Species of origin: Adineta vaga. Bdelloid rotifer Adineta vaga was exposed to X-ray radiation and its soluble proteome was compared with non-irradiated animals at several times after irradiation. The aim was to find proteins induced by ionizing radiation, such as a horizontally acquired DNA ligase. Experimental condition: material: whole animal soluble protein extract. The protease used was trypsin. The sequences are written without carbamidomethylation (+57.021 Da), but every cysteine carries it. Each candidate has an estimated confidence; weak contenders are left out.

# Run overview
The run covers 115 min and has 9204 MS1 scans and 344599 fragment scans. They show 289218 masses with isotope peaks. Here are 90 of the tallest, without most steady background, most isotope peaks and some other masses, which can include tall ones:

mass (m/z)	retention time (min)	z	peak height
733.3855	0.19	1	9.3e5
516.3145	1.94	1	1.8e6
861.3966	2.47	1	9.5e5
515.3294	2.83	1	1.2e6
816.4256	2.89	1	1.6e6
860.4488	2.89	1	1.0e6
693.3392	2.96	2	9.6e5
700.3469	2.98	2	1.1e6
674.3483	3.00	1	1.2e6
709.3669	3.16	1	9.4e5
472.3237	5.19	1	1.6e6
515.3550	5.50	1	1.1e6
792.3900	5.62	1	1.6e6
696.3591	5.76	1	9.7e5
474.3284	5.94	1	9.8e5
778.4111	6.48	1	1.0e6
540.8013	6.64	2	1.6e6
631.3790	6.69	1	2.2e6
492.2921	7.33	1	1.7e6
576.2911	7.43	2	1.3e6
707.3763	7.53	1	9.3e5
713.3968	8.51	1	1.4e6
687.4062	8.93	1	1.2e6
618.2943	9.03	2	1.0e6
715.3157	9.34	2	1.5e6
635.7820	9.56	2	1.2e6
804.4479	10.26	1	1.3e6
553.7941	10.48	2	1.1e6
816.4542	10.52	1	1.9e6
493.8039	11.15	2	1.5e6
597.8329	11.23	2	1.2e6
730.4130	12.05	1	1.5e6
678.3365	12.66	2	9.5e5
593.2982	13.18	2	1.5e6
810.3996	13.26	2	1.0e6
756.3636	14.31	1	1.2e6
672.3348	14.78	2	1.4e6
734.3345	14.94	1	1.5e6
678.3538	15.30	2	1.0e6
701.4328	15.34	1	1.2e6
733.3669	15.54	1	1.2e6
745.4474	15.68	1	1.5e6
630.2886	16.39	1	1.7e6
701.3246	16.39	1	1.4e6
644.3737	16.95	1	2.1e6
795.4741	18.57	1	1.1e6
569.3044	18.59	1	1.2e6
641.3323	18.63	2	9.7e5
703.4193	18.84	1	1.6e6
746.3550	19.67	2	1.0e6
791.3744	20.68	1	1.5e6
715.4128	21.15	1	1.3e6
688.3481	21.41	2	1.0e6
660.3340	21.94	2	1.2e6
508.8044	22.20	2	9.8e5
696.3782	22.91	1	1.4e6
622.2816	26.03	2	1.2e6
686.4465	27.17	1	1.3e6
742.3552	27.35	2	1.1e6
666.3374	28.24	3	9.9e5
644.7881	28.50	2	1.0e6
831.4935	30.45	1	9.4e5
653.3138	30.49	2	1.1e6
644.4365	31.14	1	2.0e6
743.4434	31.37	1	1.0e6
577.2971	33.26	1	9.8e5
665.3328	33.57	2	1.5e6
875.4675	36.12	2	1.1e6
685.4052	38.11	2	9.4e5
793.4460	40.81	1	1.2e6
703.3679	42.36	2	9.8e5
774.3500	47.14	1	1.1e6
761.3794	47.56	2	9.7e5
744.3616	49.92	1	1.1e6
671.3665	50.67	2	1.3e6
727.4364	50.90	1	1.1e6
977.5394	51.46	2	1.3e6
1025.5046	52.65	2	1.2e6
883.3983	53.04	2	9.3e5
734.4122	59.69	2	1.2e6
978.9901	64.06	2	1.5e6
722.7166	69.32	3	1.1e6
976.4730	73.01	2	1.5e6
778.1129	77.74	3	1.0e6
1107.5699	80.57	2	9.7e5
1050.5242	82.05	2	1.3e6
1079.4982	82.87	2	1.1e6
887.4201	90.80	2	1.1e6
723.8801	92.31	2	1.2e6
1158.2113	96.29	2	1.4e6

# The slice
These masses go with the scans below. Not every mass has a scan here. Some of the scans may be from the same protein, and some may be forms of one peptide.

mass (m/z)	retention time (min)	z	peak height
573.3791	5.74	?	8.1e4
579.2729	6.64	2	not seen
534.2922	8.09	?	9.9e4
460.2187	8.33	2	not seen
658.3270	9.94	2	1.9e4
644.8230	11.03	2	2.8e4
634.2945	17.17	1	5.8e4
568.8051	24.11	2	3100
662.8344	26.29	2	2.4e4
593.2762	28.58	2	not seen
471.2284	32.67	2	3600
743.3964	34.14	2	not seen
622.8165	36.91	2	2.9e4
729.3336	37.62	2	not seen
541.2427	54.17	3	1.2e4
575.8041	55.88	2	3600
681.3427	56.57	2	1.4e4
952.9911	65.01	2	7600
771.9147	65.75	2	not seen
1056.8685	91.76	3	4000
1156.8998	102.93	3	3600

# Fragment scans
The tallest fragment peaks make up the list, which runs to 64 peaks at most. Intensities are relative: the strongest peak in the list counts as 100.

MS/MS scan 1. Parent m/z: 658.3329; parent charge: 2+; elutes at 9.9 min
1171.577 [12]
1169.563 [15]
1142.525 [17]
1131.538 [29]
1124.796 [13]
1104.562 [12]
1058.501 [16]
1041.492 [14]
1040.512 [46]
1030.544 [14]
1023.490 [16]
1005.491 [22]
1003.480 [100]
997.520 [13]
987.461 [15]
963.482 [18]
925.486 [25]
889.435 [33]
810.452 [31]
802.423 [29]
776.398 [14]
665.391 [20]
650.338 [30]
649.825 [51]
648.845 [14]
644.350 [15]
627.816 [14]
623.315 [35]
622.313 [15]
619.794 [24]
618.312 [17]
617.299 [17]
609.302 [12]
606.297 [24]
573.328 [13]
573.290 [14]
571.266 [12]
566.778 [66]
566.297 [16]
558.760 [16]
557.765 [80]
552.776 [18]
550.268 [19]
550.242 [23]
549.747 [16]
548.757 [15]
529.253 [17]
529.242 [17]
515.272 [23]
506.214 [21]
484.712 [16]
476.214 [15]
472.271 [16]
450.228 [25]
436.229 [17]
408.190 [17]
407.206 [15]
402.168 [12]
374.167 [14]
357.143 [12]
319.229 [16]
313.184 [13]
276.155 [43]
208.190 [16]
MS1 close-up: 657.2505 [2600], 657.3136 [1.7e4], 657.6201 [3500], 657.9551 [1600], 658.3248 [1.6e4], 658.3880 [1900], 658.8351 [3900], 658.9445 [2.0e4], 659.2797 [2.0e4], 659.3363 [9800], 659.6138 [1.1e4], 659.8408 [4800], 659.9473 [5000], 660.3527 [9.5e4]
Interpretation: AIQNNLRDDEK, confident
Matched peaks:
1171.577 [12] none
1169.563 [15] b10
1142.525 [17] none
1131.538 [29] y9
1124.796 [13] none
1104.562 [12] none
1058.501 [16] none
1041.492 [14] none
1040.512 [46] b9
1030.544 [14] none
1023.490 [16] b9-NH3
1005.491 [22] none
1003.480 [100] y8
997.520 [13] none
987.461 [15] none
963.482 [18] none
925.486 [25] b8
889.435 [33] y7
810.452 [31] b7
802.423 [29] none
776.398 [14] none
665.391 [20] none
650.338 [30] none
649.825 [51] precursor-NH3²⁺
648.845 [14] none
644.350 [15] none
627.816 [14] none
623.315 [35] none
622.313 [15] none
619.794 [24] none
618.312 [17] none
617.299 [17] none
609.302 [12] none
606.297 [24] none
573.328 [13] none
573.290 [14] none
571.266 [12] none
566.778 [66] none
566.297 [16] none
558.760 [16] none
557.765 [80] y9-NH3²⁺
552.776 [18] none
550.268 [19] none
550.242 [23] none
549.747 [16] none
548.757 [15] none
529.253 [17] none
529.242 [17] none
515.272 [23] none
506.214 [21] y4
484.712 [16] none
476.214 [15] none
472.271 [16] none
450.228 [25] none
436.229 [17] none
408.190 [17] none
407.206 [15] none
402.168 [12] none
374.167 [14] none
357.143 [12] none
319.229 [16] none
313.184 [13] b3
276.155 [43] y2
208.190 [16] none

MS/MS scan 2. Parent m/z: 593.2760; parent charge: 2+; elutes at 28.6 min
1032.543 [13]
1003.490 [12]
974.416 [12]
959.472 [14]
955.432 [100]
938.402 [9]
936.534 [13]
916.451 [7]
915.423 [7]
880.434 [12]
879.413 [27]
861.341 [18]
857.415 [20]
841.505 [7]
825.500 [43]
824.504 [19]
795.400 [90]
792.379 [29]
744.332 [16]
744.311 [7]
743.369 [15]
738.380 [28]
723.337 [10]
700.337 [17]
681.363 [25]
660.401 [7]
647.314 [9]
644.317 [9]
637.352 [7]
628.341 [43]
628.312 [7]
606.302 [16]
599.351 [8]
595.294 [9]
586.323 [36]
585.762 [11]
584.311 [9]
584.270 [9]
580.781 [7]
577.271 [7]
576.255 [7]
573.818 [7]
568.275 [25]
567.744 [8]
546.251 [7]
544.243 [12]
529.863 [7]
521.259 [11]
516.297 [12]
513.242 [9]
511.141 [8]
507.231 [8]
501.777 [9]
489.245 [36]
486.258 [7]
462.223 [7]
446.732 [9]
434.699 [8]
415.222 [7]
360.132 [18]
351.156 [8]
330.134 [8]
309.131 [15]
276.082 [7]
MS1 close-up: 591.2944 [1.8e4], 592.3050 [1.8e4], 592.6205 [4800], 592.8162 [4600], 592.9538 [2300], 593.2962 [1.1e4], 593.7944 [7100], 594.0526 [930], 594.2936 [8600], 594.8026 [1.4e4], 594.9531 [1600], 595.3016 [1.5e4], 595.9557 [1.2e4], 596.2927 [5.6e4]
Interpretation: VMCGGIETYR, probable
Matched peaks:
1032.543 [13] none
1003.490 [12] none
974.416 [12] none
959.472 [14] none
955.432 [100] y8
938.402 [9] y8-NH3
936.534 [13] none
916.451 [7] none
915.423 [7] none
880.434 [12] none
879.413 [27] none
861.341 [18] none
857.415 [20] none
841.505 [7] none
825.500 [43] none
824.504 [19] none
795.400 [90] y7
792.379 [29] none
744.332 [16] none
744.311 [7] none
743.369 [15] none
738.380 [28] y6
723.337 [10] none
700.337 [17] none
681.363 [25] y5
660.401 [7] none
647.314 [9] none
644.317 [9] none
637.352 [7] none
628.341 [43] none
628.312 [7] none
606.302 [16] none
599.351 [8] none
595.294 [9] none
586.323 [36] none
585.762 [11] none
584.311 [9] none
584.270 [9] precursor-H2O²⁺
580.781 [7] none
577.271 [7] none
576.255 [7] none
573.818 [7] none
568.275 [25] y4
567.744 [8] none
546.251 [7] none
544.243 [12] none
529.863 [7] none
521.259 [11] none
516.297 [12] none
513.242 [9] none
511.141 [8] none
507.231 [8] none
501.777 [9] none
489.245 [36] none
486.258 [7] none
462.223 [7] none
446.732 [9] none
434.699 [8] none
415.222 [7] none
360.132 [18] none
351.156 [8] none
330.134 [8] none
309.131 [15] none
276.082 [7] none

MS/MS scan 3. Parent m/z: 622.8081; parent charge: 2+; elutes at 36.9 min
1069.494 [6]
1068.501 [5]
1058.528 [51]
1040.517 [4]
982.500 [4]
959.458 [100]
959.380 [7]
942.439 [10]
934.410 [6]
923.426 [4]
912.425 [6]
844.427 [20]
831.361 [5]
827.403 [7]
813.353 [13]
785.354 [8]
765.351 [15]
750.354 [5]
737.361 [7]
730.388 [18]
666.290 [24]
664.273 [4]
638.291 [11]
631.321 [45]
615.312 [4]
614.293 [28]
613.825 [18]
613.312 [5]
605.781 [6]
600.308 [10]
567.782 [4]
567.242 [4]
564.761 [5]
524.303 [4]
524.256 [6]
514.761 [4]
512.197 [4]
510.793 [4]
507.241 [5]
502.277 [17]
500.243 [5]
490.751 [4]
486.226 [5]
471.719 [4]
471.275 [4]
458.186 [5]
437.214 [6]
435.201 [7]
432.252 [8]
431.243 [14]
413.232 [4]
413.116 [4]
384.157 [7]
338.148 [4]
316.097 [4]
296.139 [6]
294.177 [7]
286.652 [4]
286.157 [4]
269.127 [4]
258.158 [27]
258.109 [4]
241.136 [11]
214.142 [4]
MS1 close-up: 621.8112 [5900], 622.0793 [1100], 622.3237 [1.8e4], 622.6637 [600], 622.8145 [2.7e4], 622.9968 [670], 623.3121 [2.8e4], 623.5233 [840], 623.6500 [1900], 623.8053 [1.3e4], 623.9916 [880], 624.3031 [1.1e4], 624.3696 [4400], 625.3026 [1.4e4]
Interpretation: WVDNVEAHFK, confident
Matched peaks:
1069.494 [6] none
1068.501 [5] none
1058.528 [51] y9
1040.517 [4] y9-H2O
982.500 [4] none
959.458 [100] y8
959.380 [7] none
942.439 [10] y8-NH3
934.410 [6] b8-NH3
923.426 [4] none
912.425 [6] none
844.427 [20] y7
831.361 [5] none
827.403 [7] y7-NH3
813.353 [13] none
785.354 [8] none
765.351 [15] none
750.354 [5] none
737.361 [7] none
730.388 [18] y6
666.290 [24] none
664.273 [4] none
638.291 [11] none
631.321 [45] y5
615.312 [4] none
614.293 [28] b5
613.825 [18] none
613.312 [5] y5-H2O
605.781 [6] none
600.308 [10] none
567.782 [4] none
567.242 [4] none
564.761 [5] none
524.303 [4] none
524.256 [6] none
514.761 [4] none
512.197 [4] none
510.793 [4] none
507.241 [5] none
502.277 [17] y4
500.243 [5] none
490.751 [4] none
486.226 [5] none
471.719 [4] y8-NH3²⁺
471.275 [4] none
458.186 [5] DNVE internal
437.214 [6] VEAH internal
435.201 [7] none
432.252 [8] none
431.243 [14] y3
413.232 [4] y3-H2O
413.116 [4] none
384.157 [7] none
338.148 [4] EAH internal
316.097 [4] none
296.139 [6] none
294.177 [7] y2
286.652 [4] none
286.157 [4] b2
269.127 [4] none
258.158 [27] a2
258.109 [4] none
241.136 [11] none
214.142 [4] none

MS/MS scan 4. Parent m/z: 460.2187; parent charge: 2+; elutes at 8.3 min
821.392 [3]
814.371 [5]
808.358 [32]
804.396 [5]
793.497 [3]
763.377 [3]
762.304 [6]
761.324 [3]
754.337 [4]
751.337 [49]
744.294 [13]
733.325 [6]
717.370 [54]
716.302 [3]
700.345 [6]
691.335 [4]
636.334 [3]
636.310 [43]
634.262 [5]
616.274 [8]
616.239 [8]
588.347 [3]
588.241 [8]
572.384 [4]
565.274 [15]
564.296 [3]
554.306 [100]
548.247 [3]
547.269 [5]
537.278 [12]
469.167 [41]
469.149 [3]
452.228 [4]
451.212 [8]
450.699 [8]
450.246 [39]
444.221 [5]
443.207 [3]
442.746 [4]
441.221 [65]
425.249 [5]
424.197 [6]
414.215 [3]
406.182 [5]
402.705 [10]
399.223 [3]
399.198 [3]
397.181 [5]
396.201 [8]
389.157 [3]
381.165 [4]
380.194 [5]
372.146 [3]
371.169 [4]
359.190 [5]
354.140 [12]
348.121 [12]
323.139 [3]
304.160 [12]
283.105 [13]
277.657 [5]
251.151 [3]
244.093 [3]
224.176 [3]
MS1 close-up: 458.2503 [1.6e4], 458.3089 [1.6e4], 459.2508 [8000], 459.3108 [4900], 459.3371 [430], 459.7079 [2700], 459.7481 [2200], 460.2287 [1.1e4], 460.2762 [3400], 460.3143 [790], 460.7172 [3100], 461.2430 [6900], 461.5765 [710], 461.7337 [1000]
Interpretation: DSYLHER, confident
Matched peaks:
821.392 [3] none
814.371 [5] none
808.358 [32] none
804.396 [5] y6
793.497 [3] none
763.377 [3] none
762.304 [6] none
761.324 [3] none
754.337 [4] none
751.337 [49] none
744.294 [13] none
733.325 [6] none
717.370 [54] y5
716.302 [3] none
700.345 [6] y5-NH3
691.335 [4] none
636.334 [3] none
636.310 [43] none
634.262 [5] none
616.274 [8] b5
616.239 [8] none
588.347 [3] none
588.241 [8] none
572.384 [4] none
565.274 [15] none
564.296 [3] none
554.306 [100] y4
548.247 [3] none
547.269 [5] none
537.278 [12] y4-NH3
469.167 [41] none
469.149 [3] none
452.228 [4] none
451.212 [8] precursor-H2O²⁺
450.699 [8] none
450.246 [39] none
444.221 [5] none
443.207 [3] none
442.746 [4] none
441.221 [65] y3
425.249 [5] none
424.197 [6] y3-NH3
414.215 [3] YLH internal
406.182 [5] none
402.705 [10] y6²⁺
399.223 [3] none
399.198 [3] none
397.181 [5] none
396.201 [8] none
389.157 [3] none
381.165 [4] none
380.194 [5] LHE internal
372.146 [3] none
371.169 [4] none
359.190 [5] y5²⁺
354.140 [12] none
348.121 [12] b3-H2O
323.139 [3] none
304.160 [12] y2
283.105 [13] none
277.657 [5] y4²⁺
251.151 [3] LH internal
244.093 [3] none
224.176 [3] none

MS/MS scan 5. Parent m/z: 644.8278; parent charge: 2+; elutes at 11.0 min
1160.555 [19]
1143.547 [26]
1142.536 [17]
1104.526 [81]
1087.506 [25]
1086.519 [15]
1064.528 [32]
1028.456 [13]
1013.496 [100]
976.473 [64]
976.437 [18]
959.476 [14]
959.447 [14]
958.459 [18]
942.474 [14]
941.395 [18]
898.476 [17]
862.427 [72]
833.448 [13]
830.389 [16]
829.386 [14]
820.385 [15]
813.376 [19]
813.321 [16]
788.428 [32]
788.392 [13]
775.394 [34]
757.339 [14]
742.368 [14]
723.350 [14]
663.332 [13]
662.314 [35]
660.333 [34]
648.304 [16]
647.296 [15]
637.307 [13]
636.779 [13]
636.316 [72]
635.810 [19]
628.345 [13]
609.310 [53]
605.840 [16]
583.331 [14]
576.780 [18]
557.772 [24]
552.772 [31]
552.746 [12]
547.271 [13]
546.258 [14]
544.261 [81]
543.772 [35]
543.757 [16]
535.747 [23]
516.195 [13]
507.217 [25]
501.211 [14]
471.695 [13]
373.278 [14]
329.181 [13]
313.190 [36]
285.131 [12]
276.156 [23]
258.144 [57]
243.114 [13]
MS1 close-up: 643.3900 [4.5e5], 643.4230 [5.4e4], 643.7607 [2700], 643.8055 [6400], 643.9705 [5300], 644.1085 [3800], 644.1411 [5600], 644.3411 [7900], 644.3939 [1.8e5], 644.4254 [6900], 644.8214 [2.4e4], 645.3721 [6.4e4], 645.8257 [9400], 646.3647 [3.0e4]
Interpretation: AIQNSLRDDEK, confident
Matched peaks:
1160.555 [19] none
1143.547 [26] none
1142.536 [17] b10
1104.526 [81] y9
1087.506 [25] y9-NH3
1086.519 [15] y9-H2O
1064.528 [32] none
1028.456 [13] none
1013.496 [100] b9
976.473 [64] y8
976.437 [18] none
959.476 [14] none
959.447 [14] y8-NH3
958.459 [18] y8-H2O
942.474 [14] none
941.395 [18] none
898.476 [17] b8
862.427 [72] y7
833.448 [13] none
830.389 [16] none
829.386 [14] none
820.385 [15] none
813.376 [19] none
813.321 [16] none
788.428 [32] none
788.392 [13] none
775.394 [34] y6
757.339 [14] none
742.368 [14] none
723.350 [14] none
663.332 [13] none
662.314 [35] y5
660.333 [34] none
648.304 [16] none
647.296 [15] none
637.307 [13] none
636.779 [13] none
636.316 [72] precursor-NH3²⁺
635.810 [19] none
628.345 [13] none
609.310 [53] y10²⁺
605.840 [16] none
583.331 [14] none
576.780 [18] none
557.772 [24] none
552.772 [31] y9²⁺
552.746 [12] none
547.271 [13] none
546.258 [14] none
544.261 [81] y9-NH3²⁺
543.772 [35] none
543.757 [16] y9-H2O²⁺
535.747 [23] none
516.195 [13] none
507.217 [25] none
501.211 [14] none
471.695 [13] none
373.278 [14] none
329.181 [13] none
313.190 [36] b3
285.131 [12] none
276.156 [23] y2
258.144 [57] y2-H2O
243.114 [13] none

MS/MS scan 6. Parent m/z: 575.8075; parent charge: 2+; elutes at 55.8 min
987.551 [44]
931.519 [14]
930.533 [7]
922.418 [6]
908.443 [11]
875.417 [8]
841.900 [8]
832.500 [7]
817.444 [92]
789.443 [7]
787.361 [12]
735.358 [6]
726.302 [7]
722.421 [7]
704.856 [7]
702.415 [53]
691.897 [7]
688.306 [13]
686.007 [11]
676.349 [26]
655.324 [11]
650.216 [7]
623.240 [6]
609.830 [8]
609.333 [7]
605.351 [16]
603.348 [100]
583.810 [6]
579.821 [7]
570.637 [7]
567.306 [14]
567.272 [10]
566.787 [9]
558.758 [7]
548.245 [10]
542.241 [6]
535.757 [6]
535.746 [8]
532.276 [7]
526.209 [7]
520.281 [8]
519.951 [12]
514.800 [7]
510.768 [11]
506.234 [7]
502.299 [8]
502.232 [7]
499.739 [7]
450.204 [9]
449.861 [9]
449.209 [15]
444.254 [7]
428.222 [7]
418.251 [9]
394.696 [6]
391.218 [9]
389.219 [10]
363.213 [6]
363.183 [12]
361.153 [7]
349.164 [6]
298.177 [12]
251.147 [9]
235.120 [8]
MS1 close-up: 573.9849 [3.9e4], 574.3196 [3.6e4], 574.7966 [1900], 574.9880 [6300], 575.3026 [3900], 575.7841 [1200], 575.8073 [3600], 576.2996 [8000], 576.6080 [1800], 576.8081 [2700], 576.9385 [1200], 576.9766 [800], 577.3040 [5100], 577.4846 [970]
Interpretation: YGLDVTIVDR, confident
Matched peaks:
987.551 [44] y9
931.519 [14] none
930.533 [7] y8
922.418 [6] none
908.443 [11] none
875.417 [8] none
841.900 [8] none
832.500 [7] none
817.444 [92] y7
789.443 [7] none
787.361 [12] none
735.358 [6] none
726.302 [7] none
722.421 [7] none
704.856 [7] none
702.415 [53] y6
691.897 [7] none
688.306 [13] none
686.007 [11] none
676.349 [26] none
655.324 [11] none
650.216 [7] none
623.240 [6] none
609.830 [8] none
609.333 [7] none
605.351 [16] none
603.348 [100] y5
583.810 [6] none
579.821 [7] none
570.637 [7] none
567.306 [14] precursor-NH3²⁺
567.272 [10] none
566.787 [9] none
558.758 [7] none
548.245 [10] none
542.241 [6] none
535.757 [6] none
535.746 [8] none
532.276 [7] none
526.209 [7] none
520.281 [8] none
519.951 [12] none
514.800 [7] none
510.768 [11] none
506.234 [7] none
502.299 [8] y4
502.232 [7] none
499.739 [7] none
450.204 [9] none
449.861 [9] none
449.209 [15] b4
444.254 [7] none
428.222 [7] none
418.251 [9] none
394.696 [6] none
391.218 [9] none
389.219 [10] y3
363.213 [6] none
363.183 [12] none
361.153 [7] none
349.164 [6] none
298.177 [12] none
251.147 [9] none
235.120 [8] none

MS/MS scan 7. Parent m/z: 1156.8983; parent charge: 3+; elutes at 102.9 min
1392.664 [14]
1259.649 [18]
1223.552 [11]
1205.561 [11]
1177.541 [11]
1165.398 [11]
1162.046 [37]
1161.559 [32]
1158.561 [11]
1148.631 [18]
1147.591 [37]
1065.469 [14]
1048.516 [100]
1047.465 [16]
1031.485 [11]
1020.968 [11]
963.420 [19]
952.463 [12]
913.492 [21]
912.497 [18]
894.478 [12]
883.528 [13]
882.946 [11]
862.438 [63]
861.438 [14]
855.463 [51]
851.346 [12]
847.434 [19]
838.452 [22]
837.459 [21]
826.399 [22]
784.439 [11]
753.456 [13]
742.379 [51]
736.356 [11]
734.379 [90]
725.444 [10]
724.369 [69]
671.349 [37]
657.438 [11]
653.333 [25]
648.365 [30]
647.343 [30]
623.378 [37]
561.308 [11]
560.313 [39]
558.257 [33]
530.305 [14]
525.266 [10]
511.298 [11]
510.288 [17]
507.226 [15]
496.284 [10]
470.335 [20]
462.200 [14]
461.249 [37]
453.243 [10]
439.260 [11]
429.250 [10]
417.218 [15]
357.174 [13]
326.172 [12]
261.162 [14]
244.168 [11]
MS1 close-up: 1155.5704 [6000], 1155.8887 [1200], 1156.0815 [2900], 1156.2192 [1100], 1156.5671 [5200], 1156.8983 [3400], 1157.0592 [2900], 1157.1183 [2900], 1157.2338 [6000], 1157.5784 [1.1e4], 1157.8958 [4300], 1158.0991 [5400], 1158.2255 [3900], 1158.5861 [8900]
Interpretation: TMPDILAIGFQEICDLTASNMVWQSSVNATR, confident
Matched peaks:
1392.664 [14] y12
1259.649 [18] none
1223.552 [11] none
1205.561 [11] y21²⁺
1177.541 [11] none
1165.398 [11] none
1162.046 [37] none
1161.559 [32] none
1158.561 [11] none
1148.631 [18] none
1147.591 [37] y10
1065.469 [14] none
1048.516 [100] y9
1047.465 [16] none
1031.485 [11] y9-NH3
1020.968 [11] none
963.420 [19] none
952.463 [12] none
913.492 [21] none
912.497 [18] b9
894.478 [12] b9-H2O
883.528 [13] none
882.946 [11] y16²⁺
862.438 [63] y8
861.438 [14] none
855.463 [51] b8
851.346 [12] none
847.434 [19] none
838.452 [22] none
837.459 [21] b8-H2O
826.399 [22] y15²⁺
784.439 [11] none
753.456 [13] none
742.379 [51] b7
736.356 [11] none
734.379 [90] y7
725.444 [10] none
724.369 [69] b7-H2O
671.349 [37] b6
657.438 [11] none
653.333 [25] b6-H2O
648.365 [30] none
647.343 [30] y6
623.378 [37] PDILAI internal
561.308 [11] none
560.313 [39] y5
558.257 [33] b5
530.305 [14] none
525.266 [10] none
511.298 [11] none
510.288 [17] PDILA internal
507.226 [15] none
496.284 [10] none
470.335 [20] none
462.200 [14] GFQE internal
461.249 [37] y4
453.243 [10] none
439.260 [11] none
429.250 [10] none
417.218 [15] none
357.174 [13] none
326.172 [12] PDI internal
261.162 [14] none
244.168 [11] none

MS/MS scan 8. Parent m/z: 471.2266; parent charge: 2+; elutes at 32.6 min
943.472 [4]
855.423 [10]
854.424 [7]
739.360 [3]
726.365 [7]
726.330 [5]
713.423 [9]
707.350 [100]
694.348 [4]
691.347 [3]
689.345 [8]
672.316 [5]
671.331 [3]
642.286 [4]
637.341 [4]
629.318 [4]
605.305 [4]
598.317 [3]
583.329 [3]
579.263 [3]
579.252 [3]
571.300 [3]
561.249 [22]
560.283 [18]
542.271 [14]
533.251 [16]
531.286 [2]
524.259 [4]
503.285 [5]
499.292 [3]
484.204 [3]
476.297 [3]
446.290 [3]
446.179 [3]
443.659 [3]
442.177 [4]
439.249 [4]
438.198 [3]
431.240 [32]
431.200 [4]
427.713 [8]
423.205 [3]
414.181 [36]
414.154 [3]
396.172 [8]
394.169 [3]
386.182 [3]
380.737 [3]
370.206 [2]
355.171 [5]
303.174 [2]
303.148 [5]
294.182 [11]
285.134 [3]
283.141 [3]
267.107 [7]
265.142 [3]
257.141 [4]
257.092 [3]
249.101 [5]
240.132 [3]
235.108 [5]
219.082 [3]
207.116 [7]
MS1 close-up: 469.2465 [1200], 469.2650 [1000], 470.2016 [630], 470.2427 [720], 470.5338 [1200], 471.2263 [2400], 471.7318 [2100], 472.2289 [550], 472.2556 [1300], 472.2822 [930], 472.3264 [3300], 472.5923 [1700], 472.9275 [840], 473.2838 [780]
Interpretation: SFFEHFK, probable
Matched peaks:
943.472 [4] none
855.423 [10] none
854.424 [7] y6
739.360 [3] none
726.365 [7] none
726.330 [5] none
713.423 [9] none
707.350 [100] y5
694.348 [4] none
691.347 [3] none
689.345 [8] y5-H2O
672.316 [5] none
671.331 [3] none
642.286 [4] none
637.341 [4] none
629.318 [4] none
605.305 [4] none
598.317 [3] none
583.329 [3] none
579.263 [3] none
579.252 [3] none
571.300 [3] none
561.249 [22] FFEH internal
560.283 [18] y4
542.271 [14] y4-H2O
533.251 [16] none
531.286 [2] none
524.259 [4] none
503.285 [5] none
499.292 [3] none
484.204 [3] none
476.297 [3] none
446.290 [3] none
446.179 [3] none
443.659 [3] none
442.177 [4] none
439.249 [4] none
438.198 [3] none
431.240 [32] y3
431.200 [4] none
427.713 [8] y6²⁺
423.205 [3] none
414.181 [36] none
414.154 [3] none
396.172 [8] none
394.169 [3] none
386.182 [3] none
380.737 [3] none
370.206 [2] none
355.171 [5] none
303.174 [2] none
303.148 [5] none
294.182 [11] y2
285.134 [3] HF internal
283.141 [3] none
267.107 [7] EH internal
265.142 [3] none
257.141 [4] HF-CO internal
257.092 [3] none
249.101 [5] none
240.132 [3] none
235.108 [5] b2
219.082 [3] none
207.116 [7] none

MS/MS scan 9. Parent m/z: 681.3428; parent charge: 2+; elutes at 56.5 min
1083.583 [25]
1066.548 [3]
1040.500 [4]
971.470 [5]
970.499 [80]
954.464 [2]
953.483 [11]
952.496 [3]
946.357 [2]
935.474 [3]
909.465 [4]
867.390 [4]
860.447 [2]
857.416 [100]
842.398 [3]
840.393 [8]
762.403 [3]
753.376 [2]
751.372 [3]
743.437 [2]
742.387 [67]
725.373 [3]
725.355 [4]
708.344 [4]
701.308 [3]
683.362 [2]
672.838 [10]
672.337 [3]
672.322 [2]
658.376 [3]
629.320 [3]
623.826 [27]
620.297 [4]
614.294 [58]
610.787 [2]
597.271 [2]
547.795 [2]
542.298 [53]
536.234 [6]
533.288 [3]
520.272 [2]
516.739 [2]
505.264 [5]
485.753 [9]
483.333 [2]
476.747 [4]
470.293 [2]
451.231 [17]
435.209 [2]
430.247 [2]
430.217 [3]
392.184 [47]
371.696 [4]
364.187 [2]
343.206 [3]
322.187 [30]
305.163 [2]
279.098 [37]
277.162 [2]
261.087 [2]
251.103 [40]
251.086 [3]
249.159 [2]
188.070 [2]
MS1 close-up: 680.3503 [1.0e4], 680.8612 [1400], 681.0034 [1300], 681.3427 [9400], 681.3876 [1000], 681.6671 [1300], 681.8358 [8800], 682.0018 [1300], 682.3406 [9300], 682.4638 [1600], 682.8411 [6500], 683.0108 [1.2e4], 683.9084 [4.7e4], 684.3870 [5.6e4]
Interpretation: DYLLDKYEFR, confident
Matched peaks:
1083.583 [25] y8
1066.548 [3] y8-NH3
1040.500 [4] b8
971.470 [5] none
970.499 [80] y7
954.464 [2] none
953.483 [11] y7-NH3
952.496 [3] y7-H2O
946.357 [2] none
935.474 [3] none
909.465 [4] none
867.390 [4] none
860.447 [2] none
857.416 [100] y6
842.398 [3] none
840.393 [8] y6-NH3
762.403 [3] none
753.376 [2] none
751.372 [3] none
743.437 [2] none
742.387 [67] y5
725.373 [3] none
725.355 [4] y5-NH3
708.344 [4] none
701.308 [3] none
683.362 [2] none
672.838 [10] precursor-NH3²⁺
672.337 [3] precursor-H2O²⁺
672.322 [2] none
658.376 [3] none
629.320 [3] none
623.826 [27] y9²⁺
620.297 [4] b5
614.294 [58] y4
610.787 [2] none
597.271 [2] y4-NH3
547.795 [2] none
542.298 [53] y8²⁺
536.234 [6] DKYE internal
533.288 [3] y8-H2O²⁺
520.272 [2] none
516.739 [2] none
505.264 [5] b4
485.753 [9] y7²⁺
483.333 [2] none
476.747 [4] y7-H2O²⁺
470.293 [2] none
451.231 [17] y3
435.209 [2] none
430.247 [2] none
430.217 [3] none
392.184 [47] b3
371.696 [4] y5²⁺
364.187 [2] a3
343.206 [3] none
322.187 [30] y2
305.163 [2] y2-NH3
279.098 [37] b2
277.162 [2] none
261.087 [2] b2-H2O
251.103 [40] a2
251.086 [3] none
249.159 [2] none
188.070 [2] none

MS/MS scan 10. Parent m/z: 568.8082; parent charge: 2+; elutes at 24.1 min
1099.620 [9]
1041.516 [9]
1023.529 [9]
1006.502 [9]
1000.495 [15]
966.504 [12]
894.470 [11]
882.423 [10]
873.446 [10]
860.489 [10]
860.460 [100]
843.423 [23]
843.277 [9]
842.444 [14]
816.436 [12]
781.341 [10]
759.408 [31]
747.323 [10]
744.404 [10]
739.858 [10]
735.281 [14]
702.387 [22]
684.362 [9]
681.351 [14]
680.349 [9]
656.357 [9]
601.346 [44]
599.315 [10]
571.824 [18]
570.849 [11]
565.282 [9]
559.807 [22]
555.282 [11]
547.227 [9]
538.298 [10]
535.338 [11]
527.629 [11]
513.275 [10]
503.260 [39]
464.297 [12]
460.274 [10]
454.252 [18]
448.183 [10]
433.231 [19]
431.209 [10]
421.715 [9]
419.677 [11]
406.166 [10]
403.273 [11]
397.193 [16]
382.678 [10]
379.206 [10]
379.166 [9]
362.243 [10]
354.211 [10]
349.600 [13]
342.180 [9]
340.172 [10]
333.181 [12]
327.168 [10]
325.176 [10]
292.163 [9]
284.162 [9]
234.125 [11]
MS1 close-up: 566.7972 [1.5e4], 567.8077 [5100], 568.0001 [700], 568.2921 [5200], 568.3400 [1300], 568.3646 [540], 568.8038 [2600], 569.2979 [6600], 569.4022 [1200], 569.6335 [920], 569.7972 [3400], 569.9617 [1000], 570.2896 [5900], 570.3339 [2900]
Interpretation: IYTGTGAIGQR, likely / IYTGTGALGQR, unlikely
Matched peaks (first sequence):
1099.620 [9] none
1041.516 [9] none
1023.529 [9] y10
1006.502 [9] y10-NH3
1000.495 [15] none
966.504 [12] none
894.470 [11] none
882.423 [10] none
873.446 [10] none
860.489 [10] none
860.460 [100] y9
843.423 [23] y9-NH3
843.277 [9] none
842.444 [14] y9-H2O
816.436 [12] b9-H2O
781.341 [10] none
759.408 [31] y8
747.323 [10] none
744.404 [10] none
739.858 [10] none
735.281 [14] none
702.387 [22] y7
684.362 [9] none
681.351 [14] none
680.349 [9] none
656.357 [9] none
601.346 [44] y6
599.315 [10] none
571.824 [18] none
570.849 [11] none
565.282 [9] none
559.807 [22] precursor-H2O²⁺
555.282 [11] none
547.227 [9] none
538.298 [10] none
535.338 [11] none
527.629 [11] none
513.275 [10] none
503.260 [39] y10-H2O²⁺
464.297 [12] none
460.274 [10] none
454.252 [18] none
448.183 [10] none
433.231 [19] none
431.209 [10] none
421.715 [9] none
419.677 [11] none
406.166 [10] none
403.273 [11] none
397.193 [16] none
382.678 [10] none
379.206 [10] none
379.166 [9] none
362.243 [10] none
354.211 [10] none
349.600 [13] none
342.180 [9] none
340.172 [10] none
333.181 [12] none
327.168 [10] none
325.176 [10] none
292.163 [9] none
284.162 [9] none
234.125 [11] none

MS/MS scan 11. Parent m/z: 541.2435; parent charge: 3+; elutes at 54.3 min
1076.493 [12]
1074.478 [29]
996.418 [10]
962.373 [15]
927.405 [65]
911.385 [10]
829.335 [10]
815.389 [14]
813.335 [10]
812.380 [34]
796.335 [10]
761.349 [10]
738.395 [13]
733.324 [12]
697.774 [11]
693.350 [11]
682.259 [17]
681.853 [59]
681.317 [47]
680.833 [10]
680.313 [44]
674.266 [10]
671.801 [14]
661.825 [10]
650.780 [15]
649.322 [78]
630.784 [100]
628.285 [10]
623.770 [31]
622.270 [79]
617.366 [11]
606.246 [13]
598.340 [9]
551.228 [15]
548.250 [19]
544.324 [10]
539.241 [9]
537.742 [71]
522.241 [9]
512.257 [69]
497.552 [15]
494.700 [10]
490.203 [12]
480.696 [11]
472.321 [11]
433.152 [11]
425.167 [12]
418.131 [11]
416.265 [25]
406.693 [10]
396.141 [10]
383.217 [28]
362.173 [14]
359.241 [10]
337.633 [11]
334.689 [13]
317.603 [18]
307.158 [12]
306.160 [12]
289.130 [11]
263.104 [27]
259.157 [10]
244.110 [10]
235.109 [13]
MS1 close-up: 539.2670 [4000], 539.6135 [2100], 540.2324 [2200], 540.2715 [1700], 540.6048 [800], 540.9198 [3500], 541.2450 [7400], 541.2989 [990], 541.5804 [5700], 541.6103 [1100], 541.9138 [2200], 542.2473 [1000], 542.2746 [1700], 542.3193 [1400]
Interpretation: DFVWFDYHEHAR, confident
Matched peaks:
1076.493 [12] none
1074.478 [29] y8
996.418 [10] none
962.373 [15] none
927.405 [65] y7
911.385 [10] none
829.335 [10] none
815.389 [14] none
813.335 [10] none
812.380 [34] y6
796.335 [10] none
761.349 [10] none
738.395 [13] none
733.324 [12] none
697.774 [11] none
693.350 [11] none
682.259 [17] none
681.853 [59] none
681.317 [47] none
680.833 [10] none
680.313 [44] y10²⁺
674.266 [10] none
671.801 [14] y10-NH3²⁺
661.825 [10] none
650.780 [15] none
649.322 [78] y5
630.784 [100] y9²⁺
628.285 [10] none
623.770 [31] none
622.270 [79] y9-NH3²⁺
617.366 [11] none
606.246 [13] none
598.340 [9] none
551.228 [15] none
548.250 [19] b4
544.324 [10] none
539.241 [9] none
537.742 [71] y8²⁺
522.241 [9] none
512.257 [69] y4
497.552 [15] none
494.700 [10] none
490.203 [12] none
480.696 [11] none
472.321 [11] none
433.152 [11] none
425.167 [12] none
418.131 [11] none
416.265 [25] none
406.693 [10] y6²⁺
396.141 [10] none
383.217 [28] y3
362.173 [14] b3
359.241 [10] none
337.633 [11] none
334.689 [13] none
317.603 [18] none
307.158 [12] none
306.160 [12] none
289.130 [11] none
263.104 [27] b2
259.157 [10] none
244.110 [10] none
235.109 [13] a2

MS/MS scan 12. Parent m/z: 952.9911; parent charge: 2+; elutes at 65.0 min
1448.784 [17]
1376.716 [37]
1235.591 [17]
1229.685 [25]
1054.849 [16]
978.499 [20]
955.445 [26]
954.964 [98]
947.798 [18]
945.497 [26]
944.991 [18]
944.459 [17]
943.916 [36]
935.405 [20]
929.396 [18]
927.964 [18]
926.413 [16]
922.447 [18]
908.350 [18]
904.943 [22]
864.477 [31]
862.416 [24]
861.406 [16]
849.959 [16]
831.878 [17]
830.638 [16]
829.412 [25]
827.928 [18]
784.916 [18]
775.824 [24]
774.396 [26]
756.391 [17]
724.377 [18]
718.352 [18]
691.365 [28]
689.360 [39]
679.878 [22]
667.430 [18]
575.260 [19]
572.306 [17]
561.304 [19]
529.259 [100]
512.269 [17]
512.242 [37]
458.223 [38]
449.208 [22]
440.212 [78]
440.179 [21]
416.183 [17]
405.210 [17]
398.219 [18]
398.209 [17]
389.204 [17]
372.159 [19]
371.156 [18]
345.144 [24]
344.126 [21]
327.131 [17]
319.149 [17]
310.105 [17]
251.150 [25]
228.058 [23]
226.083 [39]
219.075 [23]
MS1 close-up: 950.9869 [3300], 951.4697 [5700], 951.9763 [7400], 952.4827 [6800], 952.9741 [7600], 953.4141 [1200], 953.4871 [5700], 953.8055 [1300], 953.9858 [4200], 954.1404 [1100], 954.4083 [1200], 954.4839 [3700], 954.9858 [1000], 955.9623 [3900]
Interpretation: none found

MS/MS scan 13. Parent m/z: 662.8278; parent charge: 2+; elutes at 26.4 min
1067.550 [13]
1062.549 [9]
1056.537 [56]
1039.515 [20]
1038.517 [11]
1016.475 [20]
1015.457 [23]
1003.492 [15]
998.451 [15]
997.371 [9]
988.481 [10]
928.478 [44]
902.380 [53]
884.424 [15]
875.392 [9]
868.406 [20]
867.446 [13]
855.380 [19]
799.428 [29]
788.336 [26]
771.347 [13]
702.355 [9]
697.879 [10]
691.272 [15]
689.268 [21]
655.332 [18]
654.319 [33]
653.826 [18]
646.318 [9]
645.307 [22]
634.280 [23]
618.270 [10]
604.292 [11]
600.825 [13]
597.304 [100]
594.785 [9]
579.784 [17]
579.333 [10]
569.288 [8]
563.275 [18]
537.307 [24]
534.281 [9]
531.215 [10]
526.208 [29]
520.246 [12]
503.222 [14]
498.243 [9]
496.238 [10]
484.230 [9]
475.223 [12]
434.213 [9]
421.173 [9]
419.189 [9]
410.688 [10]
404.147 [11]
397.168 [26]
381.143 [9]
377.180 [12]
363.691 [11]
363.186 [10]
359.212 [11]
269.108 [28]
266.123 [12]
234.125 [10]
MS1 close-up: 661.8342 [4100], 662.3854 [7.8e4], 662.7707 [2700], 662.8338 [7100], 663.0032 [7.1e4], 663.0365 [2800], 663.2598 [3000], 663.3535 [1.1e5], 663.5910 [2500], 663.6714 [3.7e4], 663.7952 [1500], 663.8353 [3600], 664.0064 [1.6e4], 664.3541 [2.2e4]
Interpretation: MHQEYVNIYK, confident
Matched peaks:
1067.550 [13] none
1062.549 [9] none
1056.537 [56] y8
1039.515 [20] y8-NH3
1038.517 [11] y8-H2O
1016.475 [20] none
1015.457 [23] b8
1003.492 [15] none
998.451 [15] b8-NH3
997.371 [9] none
988.481 [10] none
928.478 [44] y7
902.380 [53] b7
884.424 [15] none
875.392 [9] none
868.406 [20] none
867.446 [13] none
855.380 [19] none
799.428 [29] y6
788.336 [26] b6
771.347 [13] none
702.355 [9] none
697.879 [10] none
691.272 [15] none
689.268 [21] b5
655.332 [18] none
654.319 [33] precursor-NH3²⁺
653.826 [18] precursor-H2O²⁺
646.318 [9] none
645.307 [22] none
634.280 [23] none
618.270 [10] none
604.292 [11] none
600.825 [13] none
597.304 [100] y9²⁺
594.785 [9] none
579.784 [17] none
579.333 [10] none
569.288 [8] none
563.275 [18] none
537.307 [24] y4
534.281 [9] none
531.215 [10] none
526.208 [29] b4
520.246 [12] none
503.222 [14] none
498.243 [9] none
496.238 [10] none
484.230 [9] none
475.223 [12] none
434.213 [9] none
421.173 [9] QEY internal
419.189 [9] none
410.688 [10] none
404.147 [11] none
397.168 [26] b3
381.143 [9] none
377.180 [12] YVN internal
363.691 [11] none
363.186 [10] none
359.212 [11] none
269.108 [28] b2
266.123 [12] HQ internal
234.125 [10] none

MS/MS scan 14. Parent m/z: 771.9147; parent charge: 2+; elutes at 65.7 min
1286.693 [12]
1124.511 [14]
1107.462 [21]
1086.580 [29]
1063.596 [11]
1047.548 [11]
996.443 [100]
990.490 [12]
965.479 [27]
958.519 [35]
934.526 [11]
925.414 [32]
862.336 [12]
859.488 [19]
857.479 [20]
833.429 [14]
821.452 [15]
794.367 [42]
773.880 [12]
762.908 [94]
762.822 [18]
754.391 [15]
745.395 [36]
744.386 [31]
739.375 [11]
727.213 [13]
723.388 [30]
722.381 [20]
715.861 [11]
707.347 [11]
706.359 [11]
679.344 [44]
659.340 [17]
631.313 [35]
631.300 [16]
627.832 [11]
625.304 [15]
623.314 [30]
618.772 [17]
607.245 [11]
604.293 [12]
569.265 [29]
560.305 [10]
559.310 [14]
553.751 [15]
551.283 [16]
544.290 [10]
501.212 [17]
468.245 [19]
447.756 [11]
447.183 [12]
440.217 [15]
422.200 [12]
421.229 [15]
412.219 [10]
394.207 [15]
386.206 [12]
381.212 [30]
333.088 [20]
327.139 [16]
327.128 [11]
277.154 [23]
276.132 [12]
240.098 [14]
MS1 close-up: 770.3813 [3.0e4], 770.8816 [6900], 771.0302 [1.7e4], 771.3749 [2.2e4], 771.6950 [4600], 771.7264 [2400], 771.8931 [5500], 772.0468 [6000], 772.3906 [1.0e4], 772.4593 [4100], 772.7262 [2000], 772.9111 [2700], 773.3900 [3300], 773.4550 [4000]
Interpretation: QQSIQTLIYSYAK, confident
Matched peaks:
1286.693 [12] y11
1124.511 [14] none
1107.462 [21] none
1086.580 [29] y9
1063.596 [11] none
1047.548 [11] none
996.443 [100] none
990.490 [12] none
965.479 [27] none
958.519 [35] y8
934.526 [11] none
925.414 [32] none
862.336 [12] none
859.488 [19] none
857.479 [20] y7
833.429 [14] none
821.452 [15] none
794.367 [42] none
773.880 [12] none
762.908 [94] precursor-H2O²⁺
762.822 [18] none
754.391 [15] none
745.395 [36] none
744.386 [31] y6
739.375 [11] none
727.213 [13] none
723.388 [30] none
722.381 [20] none
715.861 [11] none
707.347 [11] none
706.359 [11] none
679.344 [44] none
659.340 [17] none
631.313 [35] y5
631.300 [16] none
627.832 [11] none
625.304 [15] none
623.314 [30] none
618.772 [17] none
607.245 [11] none
604.293 [12] none
569.265 [29] none
560.305 [10] none
559.310 [14] none
553.751 [15] none
551.283 [16] none
544.290 [10] none
501.212 [17] none
468.245 [19] y4
447.756 [11] none
447.183 [12] none
440.217 [15] b4-NH3
422.200 [12] none
421.229 [15] none
412.219 [10] none
394.207 [15] none
386.206 [12] none
381.212 [30] y3
333.088 [20] none
327.139 [16] none
327.128 [11] b3-NH3
277.154 [23] none
276.132 [12] none
240.098 [14] b2-NH3

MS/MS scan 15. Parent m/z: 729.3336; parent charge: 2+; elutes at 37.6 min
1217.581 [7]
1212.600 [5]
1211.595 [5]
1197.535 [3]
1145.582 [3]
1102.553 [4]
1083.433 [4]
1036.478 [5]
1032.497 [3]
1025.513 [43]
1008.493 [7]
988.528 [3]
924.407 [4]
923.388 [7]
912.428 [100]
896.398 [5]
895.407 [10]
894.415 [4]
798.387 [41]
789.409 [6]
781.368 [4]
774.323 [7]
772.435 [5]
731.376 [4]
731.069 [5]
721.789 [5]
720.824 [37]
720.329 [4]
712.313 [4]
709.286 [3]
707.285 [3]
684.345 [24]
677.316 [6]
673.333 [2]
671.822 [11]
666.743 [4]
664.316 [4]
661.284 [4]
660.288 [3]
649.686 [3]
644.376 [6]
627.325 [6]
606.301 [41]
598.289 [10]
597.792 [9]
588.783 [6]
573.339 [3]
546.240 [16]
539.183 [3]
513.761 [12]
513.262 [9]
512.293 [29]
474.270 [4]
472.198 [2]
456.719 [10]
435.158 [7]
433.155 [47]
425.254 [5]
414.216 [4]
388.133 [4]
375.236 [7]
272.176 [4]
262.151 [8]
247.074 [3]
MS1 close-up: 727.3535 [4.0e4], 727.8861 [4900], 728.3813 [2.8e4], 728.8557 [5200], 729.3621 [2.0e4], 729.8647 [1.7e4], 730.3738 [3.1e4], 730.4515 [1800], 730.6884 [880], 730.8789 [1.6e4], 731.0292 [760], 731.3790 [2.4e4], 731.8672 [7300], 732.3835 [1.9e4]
Interpretation: DMWINNGDHISR, confident
Matched peaks:
1217.581 [7] none
1212.600 [5] y10 isotope
1211.595 [5] y10
1197.535 [3] none
1145.582 [3] none
1102.553 [4] none
1083.433 [4] b9
1036.478 [5] none
1032.497 [3] none
1025.513 [43] y9
1008.493 [7] y9-NH3
988.528 [3] none
924.407 [4] none
923.388 [7] none
912.428 [100] y8
896.398 [5] none
895.407 [10] y8-NH3
894.415 [4] y8-H2O
798.387 [41] y7
789.409 [6] none
781.368 [4] y7-NH3
774.323 [7] b6
772.435 [5] none
731.376 [4] none
731.069 [5] none
721.789 [5] none
720.824 [37] precursor-NH3²⁺
720.329 [4] precursor-H2O²⁺
712.313 [4] none
709.286 [3] none
707.285 [3] none
684.345 [24] y6
677.316 [6] none
673.333 [2] none
671.822 [11] y11²⁺
666.743 [4] none
664.316 [4] none
661.284 [4] none
660.288 [3] b5
649.686 [3] none
644.376 [6] none
627.325 [6] y5
606.301 [41] y10²⁺
598.289 [10] y10-NH3²⁺ isotope
597.792 [9] y10-NH3²⁺
588.783 [6] none
573.339 [3] none
546.240 [16] b4
539.183 [3] none
513.761 [12] none
513.262 [9] y9²⁺
512.293 [29] y4
474.270 [4] none
472.198 [2] none
456.719 [10] y8²⁺
435.158 [7] none
433.155 [47] b3
425.254 [5] none
414.216 [4] WIN internal
388.133 [4] none
375.236 [7] y3
272.176 [4] none
262.151 [8] y2
247.074 [3] b2

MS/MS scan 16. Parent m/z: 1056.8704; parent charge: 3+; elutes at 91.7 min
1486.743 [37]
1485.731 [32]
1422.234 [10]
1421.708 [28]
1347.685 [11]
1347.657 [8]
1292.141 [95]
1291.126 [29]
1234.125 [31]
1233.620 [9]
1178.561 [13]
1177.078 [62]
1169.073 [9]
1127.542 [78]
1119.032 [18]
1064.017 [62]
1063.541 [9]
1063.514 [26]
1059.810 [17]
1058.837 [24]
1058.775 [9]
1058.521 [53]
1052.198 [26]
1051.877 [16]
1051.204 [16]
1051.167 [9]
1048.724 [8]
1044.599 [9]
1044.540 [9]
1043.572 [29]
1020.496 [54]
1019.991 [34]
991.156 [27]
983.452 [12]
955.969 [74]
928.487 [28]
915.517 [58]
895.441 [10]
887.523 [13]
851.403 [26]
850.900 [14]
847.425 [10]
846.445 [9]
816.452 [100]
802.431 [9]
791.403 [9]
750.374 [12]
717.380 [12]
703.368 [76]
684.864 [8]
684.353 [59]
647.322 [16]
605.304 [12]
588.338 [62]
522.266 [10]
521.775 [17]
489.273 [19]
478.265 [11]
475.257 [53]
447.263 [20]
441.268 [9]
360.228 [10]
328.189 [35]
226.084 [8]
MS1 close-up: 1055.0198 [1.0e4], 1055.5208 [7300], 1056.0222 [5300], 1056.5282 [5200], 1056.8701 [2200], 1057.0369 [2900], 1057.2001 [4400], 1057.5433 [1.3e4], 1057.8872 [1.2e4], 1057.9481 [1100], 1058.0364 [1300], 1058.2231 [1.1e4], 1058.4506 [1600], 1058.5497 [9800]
Interpretation: unidentified

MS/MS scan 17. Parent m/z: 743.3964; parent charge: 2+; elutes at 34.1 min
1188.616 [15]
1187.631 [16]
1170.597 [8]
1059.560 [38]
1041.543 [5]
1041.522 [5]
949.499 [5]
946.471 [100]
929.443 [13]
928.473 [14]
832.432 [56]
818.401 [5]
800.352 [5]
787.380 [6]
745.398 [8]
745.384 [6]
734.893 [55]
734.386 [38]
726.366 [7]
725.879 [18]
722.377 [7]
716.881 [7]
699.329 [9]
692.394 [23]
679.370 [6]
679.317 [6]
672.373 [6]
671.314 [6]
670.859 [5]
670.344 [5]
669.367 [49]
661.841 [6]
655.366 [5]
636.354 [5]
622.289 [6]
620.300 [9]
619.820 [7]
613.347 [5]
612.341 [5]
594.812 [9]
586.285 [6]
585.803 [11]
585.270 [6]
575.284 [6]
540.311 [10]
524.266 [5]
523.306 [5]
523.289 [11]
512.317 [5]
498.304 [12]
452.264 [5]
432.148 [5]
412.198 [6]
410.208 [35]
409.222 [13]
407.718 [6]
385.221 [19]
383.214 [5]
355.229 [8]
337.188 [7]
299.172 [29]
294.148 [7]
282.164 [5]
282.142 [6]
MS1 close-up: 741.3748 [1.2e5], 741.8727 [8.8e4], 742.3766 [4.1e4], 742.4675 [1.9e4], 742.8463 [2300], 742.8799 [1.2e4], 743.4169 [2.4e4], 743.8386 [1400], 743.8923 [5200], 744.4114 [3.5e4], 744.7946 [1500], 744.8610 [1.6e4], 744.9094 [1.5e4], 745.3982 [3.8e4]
Interpretation: QGIQINYGNIHTK, confident
Matched peaks:
1188.616 [15] none
1187.631 [16] y10
1170.597 [8] y10-NH3
1059.560 [38] y9
1041.543 [5] y9-H2O
1041.522 [5] none
949.499 [5] none
946.471 [100] y8
929.443 [13] y8-NH3
928.473 [14] y8-H2O
832.432 [56] y7
818.401 [5] none
800.352 [5] none
787.380 [6] none
745.398 [8] none
745.384 [6] none
734.893 [55] precursor-NH3²⁺
734.386 [38] precursor-H2O²⁺
726.366 [7] none
725.879 [18] none
722.377 [7] none
716.881 [7] none
699.329 [9] none
692.394 [23] none
679.370 [6] y12²⁺
679.317 [6] none
672.373 [6] none
671.314 [6] none
670.859 [5] y12-NH3²⁺
670.344 [5] b12²⁺
669.367 [49] y6
661.841 [6] none
655.366 [5] none
636.354 [5] b6-H2O
622.289 [6] none
620.300 [9] none
619.820 [7] b11²⁺
613.347 [5] none
612.341 [5] y5
594.812 [9] none
586.285 [6] none
585.803 [11] y10-NH3²⁺
585.270 [6] none
575.284 [6] none
540.311 [10] b5
524.266 [5] none
523.306 [5] none
523.289 [11] b5-NH3
512.317 [5] a5
498.304 [12] y4
452.264 [5] none
432.148 [5] none
412.198 [6] none
410.208 [35] b4-NH3
409.222 [13] b4-H2O
407.718 [6] y7-H2O²⁺
385.221 [19] y3
383.214 [5] none
355.229 [8] none
337.188 [7] none
299.172 [29] b3
294.148 [7] none
282.164 [5] none
282.142 [6] b3-NH3

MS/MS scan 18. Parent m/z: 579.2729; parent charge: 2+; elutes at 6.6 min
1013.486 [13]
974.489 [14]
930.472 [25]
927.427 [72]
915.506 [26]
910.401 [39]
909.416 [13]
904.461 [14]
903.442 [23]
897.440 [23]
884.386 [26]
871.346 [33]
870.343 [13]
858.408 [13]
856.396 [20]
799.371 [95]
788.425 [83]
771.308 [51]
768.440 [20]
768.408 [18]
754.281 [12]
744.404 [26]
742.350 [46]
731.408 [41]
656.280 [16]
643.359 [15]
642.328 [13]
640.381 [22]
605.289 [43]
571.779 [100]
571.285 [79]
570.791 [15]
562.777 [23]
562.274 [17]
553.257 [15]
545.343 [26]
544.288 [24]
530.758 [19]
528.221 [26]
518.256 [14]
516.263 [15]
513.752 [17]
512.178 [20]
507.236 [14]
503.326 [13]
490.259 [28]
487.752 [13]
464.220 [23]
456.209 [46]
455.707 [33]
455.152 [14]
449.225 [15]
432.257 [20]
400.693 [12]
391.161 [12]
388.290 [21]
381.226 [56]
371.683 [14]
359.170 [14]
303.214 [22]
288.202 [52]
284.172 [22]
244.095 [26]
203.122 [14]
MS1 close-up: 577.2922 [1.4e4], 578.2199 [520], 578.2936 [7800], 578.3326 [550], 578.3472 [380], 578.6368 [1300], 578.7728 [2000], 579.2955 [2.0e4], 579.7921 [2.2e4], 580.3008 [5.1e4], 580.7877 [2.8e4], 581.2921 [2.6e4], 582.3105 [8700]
Interpretation: MVQGHDSDIR, confident
Matched peaks:
1013.486 [13] none
974.489 [14] none
930.472 [25] none
927.427 [72] y8
915.506 [26] none
910.401 [39] y8-NH3
909.416 [13] y8-H2O
904.461 [14] none
903.442 [23] none
897.440 [23] none
884.386 [26] none
871.346 [33] none
870.343 [13] b8
858.408 [13] none
856.396 [20] none
799.371 [95] y7
788.425 [83] none
771.308 [51] none
768.440 [20] none
768.408 [18] none
754.281 [12] none
744.404 [26] none
742.350 [46] y6
731.408 [41] none
656.280 [16] none
643.359 [15] none
642.328 [13] none
640.381 [22] none
605.289 [43] y5
571.779 [100] none
571.285 [79] none
570.791 [15] none
562.777 [23] none
562.274 [17] none
553.257 [15] b5
545.343 [26] none
544.288 [24] none
530.758 [19] none
528.221 [26] none
518.256 [14] none
516.263 [15] none
513.752 [17] y9²⁺
512.178 [20] none
507.236 [14] none
503.326 [13] none
490.259 [28] y4
487.752 [13] none
464.220 [23] y8²⁺
456.209 [46] none
455.707 [33] y8-NH3²⁺
455.152 [14] HDSD internal
449.225 [15] none
432.257 [20] none
400.693 [12] none
391.161 [12] none
388.290 [21] none
381.226 [56] none
371.683 [14] y6²⁺
359.170 [14] b3
303.214 [22] none
288.202 [52] y2
284.172 [22] none
244.095 [26] none
203.122 [14] a2

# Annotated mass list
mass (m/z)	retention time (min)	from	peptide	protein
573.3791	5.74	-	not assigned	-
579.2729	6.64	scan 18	MVQGHDSDIR	phosphoinositide 5-phosphatase (A0A813Q5M5)
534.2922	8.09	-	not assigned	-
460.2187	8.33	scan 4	DSYLHER	phosphoinositide 5-phosphatase (A0A813Q5M5)
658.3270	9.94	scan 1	AIQNNLRDDEK	a variant or close relative of phosphoinositide 5-phosphatase (A0A813Q5M5)
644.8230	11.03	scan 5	AIQNSLRDDEK	phosphoinositide 5-phosphatase (A0A813Q5M5)
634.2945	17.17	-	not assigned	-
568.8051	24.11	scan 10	IYTGTGAIGQR (I or L uncertain)	phosphoinositide 5-phosphatase (A0A813Q5M5)
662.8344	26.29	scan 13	MHQEYVNIYK	a variant or close relative of phosphoinositide 5-phosphatase (A0A813Q5M5)
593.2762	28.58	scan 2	VMCGGIETYR	a variant or close relative of phosphoinositide 5-phosphatase (A0A813Q5M5)
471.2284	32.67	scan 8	SFFEHFK	phosphoinositide 5-phosphatase (A0A813Q5M5)
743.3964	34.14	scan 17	QGIQINYGNIHTK	phosphoinositide 5-phosphatase (A0A813Q5M5)
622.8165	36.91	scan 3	WVDNVEAHFK	phosphoinositide 5-phosphatase (A0A813Q5M5)
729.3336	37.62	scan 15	DMWINNGDHISR	a variant or close relative of phosphoinositide 5-phosphatase (A0A813Q5M5)
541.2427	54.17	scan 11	DFVWFDYHEHAR	phosphoinositide 5-phosphatase (A0A813Q5M5)
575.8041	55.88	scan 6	YGLDVTIVDR	phosphoinositide 5-phosphatase (A0A813Q5M5)
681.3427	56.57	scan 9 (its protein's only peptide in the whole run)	DYLLDKYEFR	EF-hand domain-containing protein (A0A814PEP2) (rests on one peptide)
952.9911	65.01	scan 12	not assigned	-
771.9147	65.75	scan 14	QQSIQTLIYSYAK	phosphoinositide 5-phosphatase (A0A813Q5M5)
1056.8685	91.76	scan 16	not assigned	-
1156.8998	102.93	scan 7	TMPDILAIGFQEICDLTASNMVWQSSVNATR	phosphoinositide 5-phosphatase (A0A813Q5M5)

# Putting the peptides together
- Scans 1, 2, 3, 4, 5, 6, 7, 8, 10, 11, 13, 14, 15, 17 and 18: 15 peptides of phosphoinositide 5-phosphatase (XAT740_LOCUS1011, A0A813Q5M5, Adineta ricciae) or of its close relatives.